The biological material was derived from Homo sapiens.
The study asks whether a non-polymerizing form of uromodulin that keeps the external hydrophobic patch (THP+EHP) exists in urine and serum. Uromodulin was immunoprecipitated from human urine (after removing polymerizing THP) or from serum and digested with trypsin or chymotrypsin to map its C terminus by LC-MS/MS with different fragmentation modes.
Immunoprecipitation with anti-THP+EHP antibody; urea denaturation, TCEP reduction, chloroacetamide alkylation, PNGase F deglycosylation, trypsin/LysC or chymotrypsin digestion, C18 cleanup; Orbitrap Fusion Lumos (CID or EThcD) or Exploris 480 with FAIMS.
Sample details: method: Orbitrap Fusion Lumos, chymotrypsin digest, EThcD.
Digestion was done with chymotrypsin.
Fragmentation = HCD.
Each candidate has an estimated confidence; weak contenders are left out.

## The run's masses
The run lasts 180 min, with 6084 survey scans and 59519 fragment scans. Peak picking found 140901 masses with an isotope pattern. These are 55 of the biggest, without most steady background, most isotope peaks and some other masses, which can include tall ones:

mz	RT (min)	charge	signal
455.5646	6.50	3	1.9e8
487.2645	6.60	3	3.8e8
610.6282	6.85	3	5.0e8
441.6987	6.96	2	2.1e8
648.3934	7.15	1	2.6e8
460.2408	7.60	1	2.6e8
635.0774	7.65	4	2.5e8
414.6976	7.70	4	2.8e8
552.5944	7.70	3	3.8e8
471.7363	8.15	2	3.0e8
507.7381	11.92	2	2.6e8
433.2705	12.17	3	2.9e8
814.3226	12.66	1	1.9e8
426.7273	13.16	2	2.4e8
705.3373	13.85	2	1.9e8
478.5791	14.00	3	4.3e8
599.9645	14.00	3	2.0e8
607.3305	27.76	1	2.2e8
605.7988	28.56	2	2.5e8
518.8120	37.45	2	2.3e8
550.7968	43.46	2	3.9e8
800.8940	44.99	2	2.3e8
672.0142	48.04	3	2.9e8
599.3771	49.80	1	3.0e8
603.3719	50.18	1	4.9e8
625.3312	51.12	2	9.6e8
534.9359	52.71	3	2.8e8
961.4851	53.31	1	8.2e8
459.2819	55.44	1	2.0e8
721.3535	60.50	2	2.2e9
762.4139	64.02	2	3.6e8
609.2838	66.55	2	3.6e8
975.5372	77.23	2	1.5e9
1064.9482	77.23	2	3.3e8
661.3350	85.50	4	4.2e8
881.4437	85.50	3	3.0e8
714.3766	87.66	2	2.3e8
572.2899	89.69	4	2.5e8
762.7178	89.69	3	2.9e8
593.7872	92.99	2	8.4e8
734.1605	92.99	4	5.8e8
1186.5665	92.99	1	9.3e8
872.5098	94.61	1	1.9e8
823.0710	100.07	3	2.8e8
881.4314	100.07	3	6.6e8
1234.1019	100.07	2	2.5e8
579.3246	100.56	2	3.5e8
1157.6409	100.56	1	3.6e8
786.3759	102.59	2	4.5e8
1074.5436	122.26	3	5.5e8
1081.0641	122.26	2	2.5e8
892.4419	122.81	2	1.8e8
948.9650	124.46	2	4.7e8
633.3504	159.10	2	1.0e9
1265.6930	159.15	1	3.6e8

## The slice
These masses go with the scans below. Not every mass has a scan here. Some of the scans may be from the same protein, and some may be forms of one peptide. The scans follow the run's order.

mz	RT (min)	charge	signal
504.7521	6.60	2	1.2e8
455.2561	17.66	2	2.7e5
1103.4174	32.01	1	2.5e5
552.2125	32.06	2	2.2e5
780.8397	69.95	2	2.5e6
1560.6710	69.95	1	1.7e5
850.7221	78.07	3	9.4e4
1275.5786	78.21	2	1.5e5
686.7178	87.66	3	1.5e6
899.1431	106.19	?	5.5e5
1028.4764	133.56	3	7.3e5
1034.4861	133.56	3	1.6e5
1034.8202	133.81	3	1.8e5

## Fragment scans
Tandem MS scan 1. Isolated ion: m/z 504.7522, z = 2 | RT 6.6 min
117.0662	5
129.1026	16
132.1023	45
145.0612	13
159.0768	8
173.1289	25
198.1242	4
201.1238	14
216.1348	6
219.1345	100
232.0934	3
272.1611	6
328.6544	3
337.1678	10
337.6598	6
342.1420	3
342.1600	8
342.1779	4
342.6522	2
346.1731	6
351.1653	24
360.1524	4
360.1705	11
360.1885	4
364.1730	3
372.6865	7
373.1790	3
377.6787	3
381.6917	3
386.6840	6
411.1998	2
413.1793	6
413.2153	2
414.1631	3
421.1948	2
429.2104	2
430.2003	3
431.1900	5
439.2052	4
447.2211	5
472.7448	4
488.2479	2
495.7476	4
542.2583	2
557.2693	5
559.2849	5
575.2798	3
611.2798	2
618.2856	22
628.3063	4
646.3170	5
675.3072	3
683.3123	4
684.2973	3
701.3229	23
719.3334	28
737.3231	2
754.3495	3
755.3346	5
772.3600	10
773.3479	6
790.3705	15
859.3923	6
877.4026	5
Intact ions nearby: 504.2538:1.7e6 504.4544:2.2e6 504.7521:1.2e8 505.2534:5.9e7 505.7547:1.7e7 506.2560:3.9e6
Match: SGSKSGNTASL, 99%
Protein: Immunoglobulin lambda-1 light chain (P0DOX8) (or a close relative)
Labelled peaks:
132.1023 → y(1)
219.1345 → y(2)
145.0612 → b(2)
232.0934 → b(3)
360.1885 → b(4)
447.2211 → b(5)
618.2856 → b(7)
719.3334 → b(8)
360.1705 → b(8)++
790.3705 → b(9)
877.4026 → b(10)
439.2052 → b(10)++
201.1238 → y(2)-H2O
272.1611 → y(3)-H2O
342.1779 → b(4)-H2O
429.2104 → b(5)-H2O
701.3229 → b(8)-H2O
351.1653 → b(8)-H2O++
772.3600 → b(9)-H2O
773.3479 → b(9)-NH3
386.6840 → b(9)-H2O++
859.3923 → b(10)-H2O
117.0662 → a(2)
495.7476 → p-H2O++
159.0768 → internal AS
198.1242 → internal SK-H2O
216.1348 → internal SK
360.1524 → internal SGNT

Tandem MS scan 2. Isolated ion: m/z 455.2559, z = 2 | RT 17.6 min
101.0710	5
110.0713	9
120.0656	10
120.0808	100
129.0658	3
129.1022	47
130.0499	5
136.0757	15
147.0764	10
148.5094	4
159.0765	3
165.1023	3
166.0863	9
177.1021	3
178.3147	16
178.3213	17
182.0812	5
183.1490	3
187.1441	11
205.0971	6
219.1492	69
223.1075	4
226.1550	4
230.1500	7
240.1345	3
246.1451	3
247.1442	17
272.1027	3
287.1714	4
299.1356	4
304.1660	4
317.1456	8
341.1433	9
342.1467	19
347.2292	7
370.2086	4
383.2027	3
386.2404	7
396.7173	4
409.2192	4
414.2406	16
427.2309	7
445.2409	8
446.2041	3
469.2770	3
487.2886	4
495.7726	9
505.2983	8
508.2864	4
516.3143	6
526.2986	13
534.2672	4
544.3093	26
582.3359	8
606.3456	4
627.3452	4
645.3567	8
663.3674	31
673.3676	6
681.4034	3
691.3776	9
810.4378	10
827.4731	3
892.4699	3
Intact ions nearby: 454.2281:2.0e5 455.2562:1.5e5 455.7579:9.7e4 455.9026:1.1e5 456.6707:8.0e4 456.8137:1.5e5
Match: VFGTGTKVT, 99%
Protein: Immunoglobulin lambda-1 light chain (P0DOX8) (or a close relative)
Labelled peaks:
120.0656 → y(1)
347.2292 → y(3)
505.2983 → y(5)
606.3456 → y(6)
663.3674 → y(7)
810.4378 → y(8)
247.1442 → b(2)
304.1660 → b(3)
691.3776 → b(7)
487.2886 → y(5)-H2O
645.3567 → y(7)-H2O
396.7173 → y(8)-H2O++
673.3676 → b(7)-H2O
219.1492 → a(2)
159.0765 → internal GT
177.1021 → internal FG-CO
205.0971 → internal FG
230.1500 → internal TK
287.1714 → internal GTK
317.1456 → internal GTGT
386.2404 → internal GTKV
120.0808 → F immonium

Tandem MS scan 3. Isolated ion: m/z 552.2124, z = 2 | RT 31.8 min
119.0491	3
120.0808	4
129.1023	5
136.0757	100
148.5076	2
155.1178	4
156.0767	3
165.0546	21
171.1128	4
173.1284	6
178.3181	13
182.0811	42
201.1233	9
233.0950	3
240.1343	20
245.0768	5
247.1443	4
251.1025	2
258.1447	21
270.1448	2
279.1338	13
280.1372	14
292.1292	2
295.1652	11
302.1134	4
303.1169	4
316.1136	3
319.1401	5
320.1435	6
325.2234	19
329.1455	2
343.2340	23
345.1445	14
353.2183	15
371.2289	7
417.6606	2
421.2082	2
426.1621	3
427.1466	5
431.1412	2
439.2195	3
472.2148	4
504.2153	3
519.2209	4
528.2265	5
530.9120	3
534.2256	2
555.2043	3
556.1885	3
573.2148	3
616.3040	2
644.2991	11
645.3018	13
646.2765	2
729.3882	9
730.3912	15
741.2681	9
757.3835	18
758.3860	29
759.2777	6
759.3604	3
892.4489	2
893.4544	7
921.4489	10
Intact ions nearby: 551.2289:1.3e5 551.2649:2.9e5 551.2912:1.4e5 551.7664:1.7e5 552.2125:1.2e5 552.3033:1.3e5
Match: QAEDEADYY, 90%
Protein: Immunoglobulin lambda-1 light chain (P0DOX8) (or a close relative)
Labelled peaks:
182.0811 → y(1)
345.1445 → y(2)
329.1455 → b(3)
573.2148 → b(5)
759.2777 → b(7)
426.1621 → b(4)-H2O
427.1466 → b(4)-NH3
555.2043 → b(5)-H2O
556.1885 → b(5)-NH3
741.2681 → b(7)-H2O
316.1136 → internal AED
431.1412 → internal DEAD
136.0757 → Y immonium

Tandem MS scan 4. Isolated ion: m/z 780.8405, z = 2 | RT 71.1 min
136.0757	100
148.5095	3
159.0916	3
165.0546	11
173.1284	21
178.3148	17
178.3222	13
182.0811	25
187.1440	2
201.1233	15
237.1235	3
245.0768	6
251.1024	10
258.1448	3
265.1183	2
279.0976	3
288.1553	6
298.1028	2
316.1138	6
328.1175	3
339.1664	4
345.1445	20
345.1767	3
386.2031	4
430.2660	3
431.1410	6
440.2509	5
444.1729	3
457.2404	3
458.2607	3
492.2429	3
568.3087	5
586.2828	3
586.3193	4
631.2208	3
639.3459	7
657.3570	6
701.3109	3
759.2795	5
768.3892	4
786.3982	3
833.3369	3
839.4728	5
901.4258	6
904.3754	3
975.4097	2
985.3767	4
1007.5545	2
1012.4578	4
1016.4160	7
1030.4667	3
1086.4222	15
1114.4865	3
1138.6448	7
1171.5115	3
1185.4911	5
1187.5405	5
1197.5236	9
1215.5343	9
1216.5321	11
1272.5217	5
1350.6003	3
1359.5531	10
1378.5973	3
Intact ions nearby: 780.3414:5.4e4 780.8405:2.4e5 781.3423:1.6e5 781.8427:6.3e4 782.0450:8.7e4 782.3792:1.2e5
Relative to scan 3, the neutral mass is about 457.26 Da heavier. Recurring here: that scan's y(1) and y(2). Shifted by that mass: scan 3's b(3) to 786.3982 (b(8) here), b(5) to 1030.4667 (b(10) here), b(7) to 1216.5321 (b(12) here).
Match: TVSGLQAEDEADYY, 99%
Protein: Immunoglobulin lambda-1 light chain (P0DOX8) (or a close relative)
Labelled peaks:
182.0811 → y(1)
345.1445 → y(2)
201.1233 → b(2)
288.1553 → b(3)
345.1767 → b(4)
458.2607 → b(5)
586.3193 → b(6)
657.3570 → b(7)
786.3982 → b(8)
901.4258 → b(9)
1030.4667 → b(10)
1216.5321 → b(12)
440.2509 → b(5)-H2O
568.3087 → b(6)-H2O
639.3459 → b(7)-H2O
768.3892 → b(8)-H2O
1012.4578 → b(10)-H2O
173.1284 → a(2)
430.2660 → a(5)
245.0768 → internal ED
251.1024 → internal DY-CO
258.1448 → internal SGL
279.0976 → internal DY
298.1028 → internal AED-H2O
316.1138 → internal AED
386.2031 → internal SGLQ
431.1410 → internal DEAD
444.1729 → internal QAED
136.0757 → Y immonium

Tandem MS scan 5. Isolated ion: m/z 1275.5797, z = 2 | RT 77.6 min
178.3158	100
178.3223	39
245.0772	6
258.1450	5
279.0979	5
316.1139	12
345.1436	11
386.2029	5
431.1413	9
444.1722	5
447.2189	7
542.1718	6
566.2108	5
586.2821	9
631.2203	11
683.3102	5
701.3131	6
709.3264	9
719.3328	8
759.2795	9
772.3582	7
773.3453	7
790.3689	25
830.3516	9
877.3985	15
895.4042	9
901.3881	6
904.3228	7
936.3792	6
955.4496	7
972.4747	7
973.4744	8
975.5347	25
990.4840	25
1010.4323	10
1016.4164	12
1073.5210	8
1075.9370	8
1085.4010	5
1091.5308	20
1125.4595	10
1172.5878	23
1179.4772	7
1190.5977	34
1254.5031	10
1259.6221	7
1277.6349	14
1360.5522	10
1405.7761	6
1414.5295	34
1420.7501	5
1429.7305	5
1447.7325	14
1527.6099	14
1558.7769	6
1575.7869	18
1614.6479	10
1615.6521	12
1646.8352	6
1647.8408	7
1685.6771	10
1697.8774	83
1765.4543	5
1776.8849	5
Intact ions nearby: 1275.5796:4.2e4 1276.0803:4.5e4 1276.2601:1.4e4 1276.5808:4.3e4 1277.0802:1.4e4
Against scan 4, the neutral mass is about 989.48 Da heavier. The peaks in common include that scan's y(2). Moved by the same mass: that scan's b(2) to 1190.5977 (b(13) here), b(3) to 1277.6349 (b(14) here), b(5) to 1447.7325 (b(16) here), b(6) to 1575.7869 (b(17) here), b(7) to 1646.8352 (b(18) here).
Match: SGSKSGNTASLTVSGLQAEDEADYY, 99%
Protein: Immunoglobulin lambda-1 light chain (P0DOX8) (or a close relative)
Labelled peaks:
345.1436 → y(2)
904.3228 → y(7)
1360.5522 → y(12)
447.2189 → b(5)
719.3328 → b(8)
790.3689 → b(9)
877.3985 → b(10)
990.4840 → b(11)
1091.5308 → b(12)
1190.5977 → b(13)
1277.6349 → b(14)
1447.7325 → b(16)
1575.7869 → b(17)
1646.8352 → b(18)
1085.4010 → y(9)-H2O
701.3131 → b(8)-H2O
772.3582 → b(9)-H2O
773.3453 → b(9)-NH3
972.4747 → b(11)-H2O
1073.5210 → b(12)-H2O
1172.5878 → b(13)-H2O
1259.6221 → b(14)-H2O
1429.7305 → b(16)-H2O
1558.7769 → b(17)-NH3
258.1450 → internal SGL
316.1139 → internal AED
386.2029 → internal SGLQ
431.1413 → internal DEAD
444.1722 → internal QAED
973.4744 → b(11)-H2O isotope
1647.8408 → b(18) isotope

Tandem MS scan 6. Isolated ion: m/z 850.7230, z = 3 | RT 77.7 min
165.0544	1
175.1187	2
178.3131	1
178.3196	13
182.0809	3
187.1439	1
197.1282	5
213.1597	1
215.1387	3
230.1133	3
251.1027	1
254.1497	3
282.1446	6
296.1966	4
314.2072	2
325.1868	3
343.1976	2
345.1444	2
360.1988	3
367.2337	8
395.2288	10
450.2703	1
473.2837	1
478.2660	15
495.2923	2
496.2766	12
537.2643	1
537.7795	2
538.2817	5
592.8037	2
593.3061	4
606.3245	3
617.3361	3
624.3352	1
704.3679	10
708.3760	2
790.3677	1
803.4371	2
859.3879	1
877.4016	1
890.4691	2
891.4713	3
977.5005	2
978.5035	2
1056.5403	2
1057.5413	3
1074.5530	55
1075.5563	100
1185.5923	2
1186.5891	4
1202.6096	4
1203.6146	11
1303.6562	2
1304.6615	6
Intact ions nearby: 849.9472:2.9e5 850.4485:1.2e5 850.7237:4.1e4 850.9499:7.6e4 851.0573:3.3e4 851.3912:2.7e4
Same neutral mass as scan 5, at another charge and at about the same time. Recurring here: scan 5's b(9), b(10) and y(2).
Match: SGSKSGNTASLTVSGLQAEDEADYY, 60%
Protein: Immunoglobulin lambda-1 light chain (P0DOX8) (or a close relative), if the peptide is right
Labelled peaks:
182.0809 → y(1)
345.1444 → y(2)
790.3677 → b(9)
877.4016 → b(10)
859.3879 → b(10)-H2O
537.2643 → b(12)-H2O++

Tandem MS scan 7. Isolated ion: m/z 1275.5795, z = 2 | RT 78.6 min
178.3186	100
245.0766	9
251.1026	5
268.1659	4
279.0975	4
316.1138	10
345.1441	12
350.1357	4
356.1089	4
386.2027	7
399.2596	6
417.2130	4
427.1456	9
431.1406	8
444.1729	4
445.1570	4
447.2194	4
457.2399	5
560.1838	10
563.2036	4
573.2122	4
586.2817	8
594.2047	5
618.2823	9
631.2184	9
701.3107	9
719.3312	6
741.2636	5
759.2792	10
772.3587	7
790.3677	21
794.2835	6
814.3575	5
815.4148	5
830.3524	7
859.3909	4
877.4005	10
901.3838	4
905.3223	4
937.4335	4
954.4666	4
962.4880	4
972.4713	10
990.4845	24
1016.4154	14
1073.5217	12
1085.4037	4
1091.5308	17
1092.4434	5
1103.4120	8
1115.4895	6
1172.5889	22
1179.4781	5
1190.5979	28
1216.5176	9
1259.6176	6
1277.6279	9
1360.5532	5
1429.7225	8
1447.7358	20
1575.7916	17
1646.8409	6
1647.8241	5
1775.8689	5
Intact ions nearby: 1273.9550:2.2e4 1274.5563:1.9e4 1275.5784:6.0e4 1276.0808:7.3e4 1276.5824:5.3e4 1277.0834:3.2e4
The same precursor as scan 5. Shared peaks include scan 5's b(12), b(13), b(14), b(16), b(17), b(18), y(2) and y(12).
Match: SGSKSGNTASLTVSGLQAEDEADYY, 99%
Protein: Immunoglobulin lambda-1 light chain (P0DOX8) (or a close relative)
Labelled peaks:
345.1441 → y(2)
1103.4120 → y(9)
1360.5532 → y(12)
447.2194 → b(5)
618.2823 → b(7)
719.3312 → b(8)
790.3677 → b(9)
877.4005 → b(10)
990.4845 → b(11)
1091.5308 → b(12)
1190.5979 → b(13)
1277.6279 → b(14)
1447.7358 → b(16)
1575.7916 → b(17)
1646.8409 → b(18)
1775.8689 → b(19)
1085.4037 → y(9)-H2O
772.3587 → b(9)-H2O
859.3909 → b(10)-H2O
972.4713 → b(11)-H2O
1073.5217 → b(12)-H2O
1172.5889 → b(13)-H2O
1259.6176 → b(14)-H2O
1429.7225 → b(16)-H2O
937.4335 → b(20)-NH3++
962.4880 → a(11)
245.0766 → internal ED
251.1026 → internal DY-CO
279.0975 → internal DY
316.1138 → internal AED
350.1357 → internal ADY
386.2027 → internal SGLQ
431.1406 → internal DEAD
444.1729 → internal QAED
445.1570 → internal AEDE

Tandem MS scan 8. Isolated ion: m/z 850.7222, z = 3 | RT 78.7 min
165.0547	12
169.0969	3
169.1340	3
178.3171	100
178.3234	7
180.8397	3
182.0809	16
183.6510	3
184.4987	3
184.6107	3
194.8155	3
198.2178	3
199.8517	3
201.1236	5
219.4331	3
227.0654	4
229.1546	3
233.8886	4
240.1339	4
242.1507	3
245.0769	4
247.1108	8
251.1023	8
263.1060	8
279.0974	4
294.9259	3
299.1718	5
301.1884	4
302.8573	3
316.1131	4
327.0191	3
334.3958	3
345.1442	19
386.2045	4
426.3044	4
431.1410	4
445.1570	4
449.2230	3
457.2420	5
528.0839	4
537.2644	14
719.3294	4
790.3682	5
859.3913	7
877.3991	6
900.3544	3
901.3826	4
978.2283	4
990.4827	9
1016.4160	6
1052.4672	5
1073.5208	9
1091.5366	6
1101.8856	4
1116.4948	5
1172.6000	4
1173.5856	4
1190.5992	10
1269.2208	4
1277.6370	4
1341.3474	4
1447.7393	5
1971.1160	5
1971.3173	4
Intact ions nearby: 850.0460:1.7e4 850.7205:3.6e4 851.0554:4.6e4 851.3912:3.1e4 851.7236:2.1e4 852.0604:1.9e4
Same neutral mass as scan 5, in a different charge state. The peaks in common include that scan's b(9), b(10), b(11), b(12), b(13), b(14), b(16) and y(2).
Match: SGSKSGNTASLTVSGLQAEDEADYY, 90%
Protein: Immunoglobulin lambda-1 light chain (P0DOX8) (or a close relative)
Labelled peaks:
182.0809 → y(1)
345.1442 → y(2)
719.3294 → b(8)
790.3682 → b(9)
877.3991 → b(10)
990.4827 → b(11)
1091.5366 → b(12)
1190.5992 → b(13)
1277.6370 → b(14)
1447.7393 → b(16)
859.3913 → b(10)-H2O
1073.5208 → b(12)-H2O
537.2644 → b(12)-H2O++
1172.6000 → b(13)-H2O
299.1718 → internal GLQ
316.1131 → internal AED
386.2045 → internal SGLQ
431.1410 → internal DEAD
445.1570 → internal AEDE

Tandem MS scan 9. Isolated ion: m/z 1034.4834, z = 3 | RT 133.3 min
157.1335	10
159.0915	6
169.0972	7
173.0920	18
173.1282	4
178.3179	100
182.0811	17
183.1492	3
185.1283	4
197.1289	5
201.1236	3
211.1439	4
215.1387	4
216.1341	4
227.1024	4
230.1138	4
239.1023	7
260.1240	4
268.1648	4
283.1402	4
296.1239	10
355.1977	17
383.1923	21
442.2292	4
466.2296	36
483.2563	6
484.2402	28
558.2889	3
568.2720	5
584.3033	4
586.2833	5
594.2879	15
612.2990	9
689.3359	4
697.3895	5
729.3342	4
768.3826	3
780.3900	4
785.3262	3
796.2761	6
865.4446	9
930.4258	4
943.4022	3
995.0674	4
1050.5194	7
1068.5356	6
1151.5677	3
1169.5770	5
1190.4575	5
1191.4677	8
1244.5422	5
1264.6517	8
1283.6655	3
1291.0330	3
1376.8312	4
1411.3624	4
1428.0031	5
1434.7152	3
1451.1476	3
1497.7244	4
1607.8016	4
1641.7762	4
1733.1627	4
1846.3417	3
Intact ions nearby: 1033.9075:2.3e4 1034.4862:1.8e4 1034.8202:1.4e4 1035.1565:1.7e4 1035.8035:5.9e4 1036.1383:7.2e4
Match: QSALTQPPSASGSLGQSVTISC[Carbamidomethyl]TGTSSDVGGY selected as M+1, 55%
Protein: Immunoglobulin lambda-1 light chain (P0DOX8), if the peptide is right
Labelled peaks:
182.0811 → y(1)
239.1023 → y(2)
296.1239 → y(3)
785.3262 → y(8)
943.4022 → y(10)
1190.4575 → y(12)
1068.5356 → b(11)
383.1923 → b(4)-NH3
483.2563 → b(5)-H2O
484.2402 → b(5)-NH3
612.2990 → b(6)-NH3
1050.5194 → b(11)-H2O
260.1240 → internal TGT
1191.4677 → y(12) isotope

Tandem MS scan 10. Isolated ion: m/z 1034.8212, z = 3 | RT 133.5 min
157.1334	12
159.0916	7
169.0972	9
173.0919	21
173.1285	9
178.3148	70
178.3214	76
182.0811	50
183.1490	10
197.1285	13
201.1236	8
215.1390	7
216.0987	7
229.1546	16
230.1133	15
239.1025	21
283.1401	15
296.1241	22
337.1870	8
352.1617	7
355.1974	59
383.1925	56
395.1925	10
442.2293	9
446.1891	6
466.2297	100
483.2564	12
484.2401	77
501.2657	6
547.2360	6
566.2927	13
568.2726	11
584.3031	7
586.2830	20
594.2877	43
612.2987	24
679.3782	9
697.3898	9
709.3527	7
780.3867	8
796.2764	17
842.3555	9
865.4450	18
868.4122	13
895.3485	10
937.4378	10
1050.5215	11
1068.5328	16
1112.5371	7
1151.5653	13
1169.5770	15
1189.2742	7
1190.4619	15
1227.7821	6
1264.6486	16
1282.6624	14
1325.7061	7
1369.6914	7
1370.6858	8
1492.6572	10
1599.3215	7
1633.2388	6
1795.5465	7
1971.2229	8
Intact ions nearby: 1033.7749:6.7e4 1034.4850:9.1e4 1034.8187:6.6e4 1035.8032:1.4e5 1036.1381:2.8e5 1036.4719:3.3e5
Match: QSALTQPPSASGSLGQSVTISC[Carbamidomethyl]TGTSSDVGGY selected as M+2, 90%
Protein: Immunoglobulin lambda-1 light chain (P0DOX8)
Labelled peaks:
182.0811 → y(1)
239.1025 → y(2)
296.1241 → y(3)
395.1925 → y(4)
842.3555 → y(9)
1190.4619 → y(12)
216.0987 → b(2)
501.2657 → b(5)
1068.5328 → b(11)
383.1925 → b(4)-NH3
483.2564 → b(5)-H2O
484.2401 → b(5)-NH3
612.2987 → b(6)-NH3
709.3527 → b(7)-NH3
1050.5215 → b(11)-H2O

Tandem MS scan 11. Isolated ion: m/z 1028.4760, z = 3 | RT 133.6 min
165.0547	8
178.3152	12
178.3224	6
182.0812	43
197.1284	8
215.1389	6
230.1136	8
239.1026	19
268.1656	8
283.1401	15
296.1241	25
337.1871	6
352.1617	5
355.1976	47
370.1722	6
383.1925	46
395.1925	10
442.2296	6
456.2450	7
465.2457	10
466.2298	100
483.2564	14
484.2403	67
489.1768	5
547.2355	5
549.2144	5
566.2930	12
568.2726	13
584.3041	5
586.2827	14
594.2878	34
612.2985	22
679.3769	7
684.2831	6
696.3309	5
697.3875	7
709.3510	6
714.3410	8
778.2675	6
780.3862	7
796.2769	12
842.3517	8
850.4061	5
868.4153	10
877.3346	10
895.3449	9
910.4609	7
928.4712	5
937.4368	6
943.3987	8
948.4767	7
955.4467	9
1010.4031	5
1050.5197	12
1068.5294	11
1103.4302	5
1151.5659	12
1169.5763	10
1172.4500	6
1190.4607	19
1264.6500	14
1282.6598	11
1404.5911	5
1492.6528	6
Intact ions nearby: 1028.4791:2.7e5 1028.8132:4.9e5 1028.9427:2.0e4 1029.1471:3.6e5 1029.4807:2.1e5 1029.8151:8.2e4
Match: [Gln->pyro-Glu]-QSALTQPPSASGSLGQSVTISC[Carbamidomethyl]TGTSSDVGGY, 90%
Protein: Immunoglobulin lambda-1 light chain (P0DOX8)
Labelled peaks:
182.0812 → y(1)
239.1026 → y(2)
296.1241 → y(3)
395.1925 → y(4)
684.2831 → y(7)
842.3517 → y(9)
943.3987 → y(10)
1103.4302 → y(11)
1190.4607 → y(12)
1404.5911 → y(14)
383.1925 → b(4)
484.2403 → b(5)
612.2985 → b(6)
709.3510 → b(7)
1172.4500 → y(12)-H2O
466.2298 → b(5)-H2O
594.2878 → b(6)-H2O
355.1976 → a(4)
456.2450 → a(5)
584.3041 → a(6)
197.1284 → internal LT-H2O
215.1389 → internal LT
230.1136 → internal TQ

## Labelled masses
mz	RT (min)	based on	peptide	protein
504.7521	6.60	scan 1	SGSKSGNTASL	Immunoglobulin lambda-1 light chain (P0DOX8) (or a close relative)
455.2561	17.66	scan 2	VFGTGTKVT	Immunoglobulin lambda-1 light chain (P0DOX8) (or a close relative)
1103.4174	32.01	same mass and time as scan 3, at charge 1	QAEDEADYY	Immunoglobulin lambda-1 light chain (P0DOX8) (or a close relative)
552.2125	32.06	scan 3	QAEDEADYY	Immunoglobulin lambda-1 light chain (P0DOX8) (or a close relative)
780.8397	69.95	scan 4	TVSGLQAEDEADYY	Immunoglobulin lambda-1 light chain (P0DOX8) (or a close relative)
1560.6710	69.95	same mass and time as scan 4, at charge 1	TVSGLQAEDEADYY	Immunoglobulin lambda-1 light chain (P0DOX8) (or a close relative)
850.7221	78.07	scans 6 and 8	SGSKSGNTASLTVSGLQAEDEADYY	Immunoglobulin lambda-1 light chain (P0DOX8) (or a close relative)
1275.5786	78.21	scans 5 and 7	SGSKSGNTASLTVSGLQAEDEADYY	Immunoglobulin lambda-1 light chain (P0DOX8) (or a close relative)
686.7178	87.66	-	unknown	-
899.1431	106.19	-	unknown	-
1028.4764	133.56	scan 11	[Gln->pyro-Glu]-QSALTQPPSASGSLGQSVTISC[Carbamidomethyl]TGTSSDVGGY	Immunoglobulin lambda-1 light chain (P0DOX8)
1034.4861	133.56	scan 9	QSALTQPPSASGSLGQSVTISC[Carbamidomethyl]TGTSSDVGGY selected as M+1 (uncertain)	Immunoglobulin lambda-1 light chain (P0DOX8), if the peptide is right
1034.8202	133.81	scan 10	QSALTQPPSASGSLGQSVTISC[Carbamidomethyl]TGTSSDVGGY selected as M+2	Immunoglobulin lambda-1 light chain (P0DOX8)

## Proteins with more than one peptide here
- Scans 1, 2, 3, 4, 5, 7, 8, 10 and 11: 6 peptides of Immunoglobulin lambda-1 light chain (P0DOX8). These scans cover residues 1-32, 65-89 and 100-108 of its 216 residues. 5 of the peptides could also come from a close relative. Scans 6 and 9 may belong here too.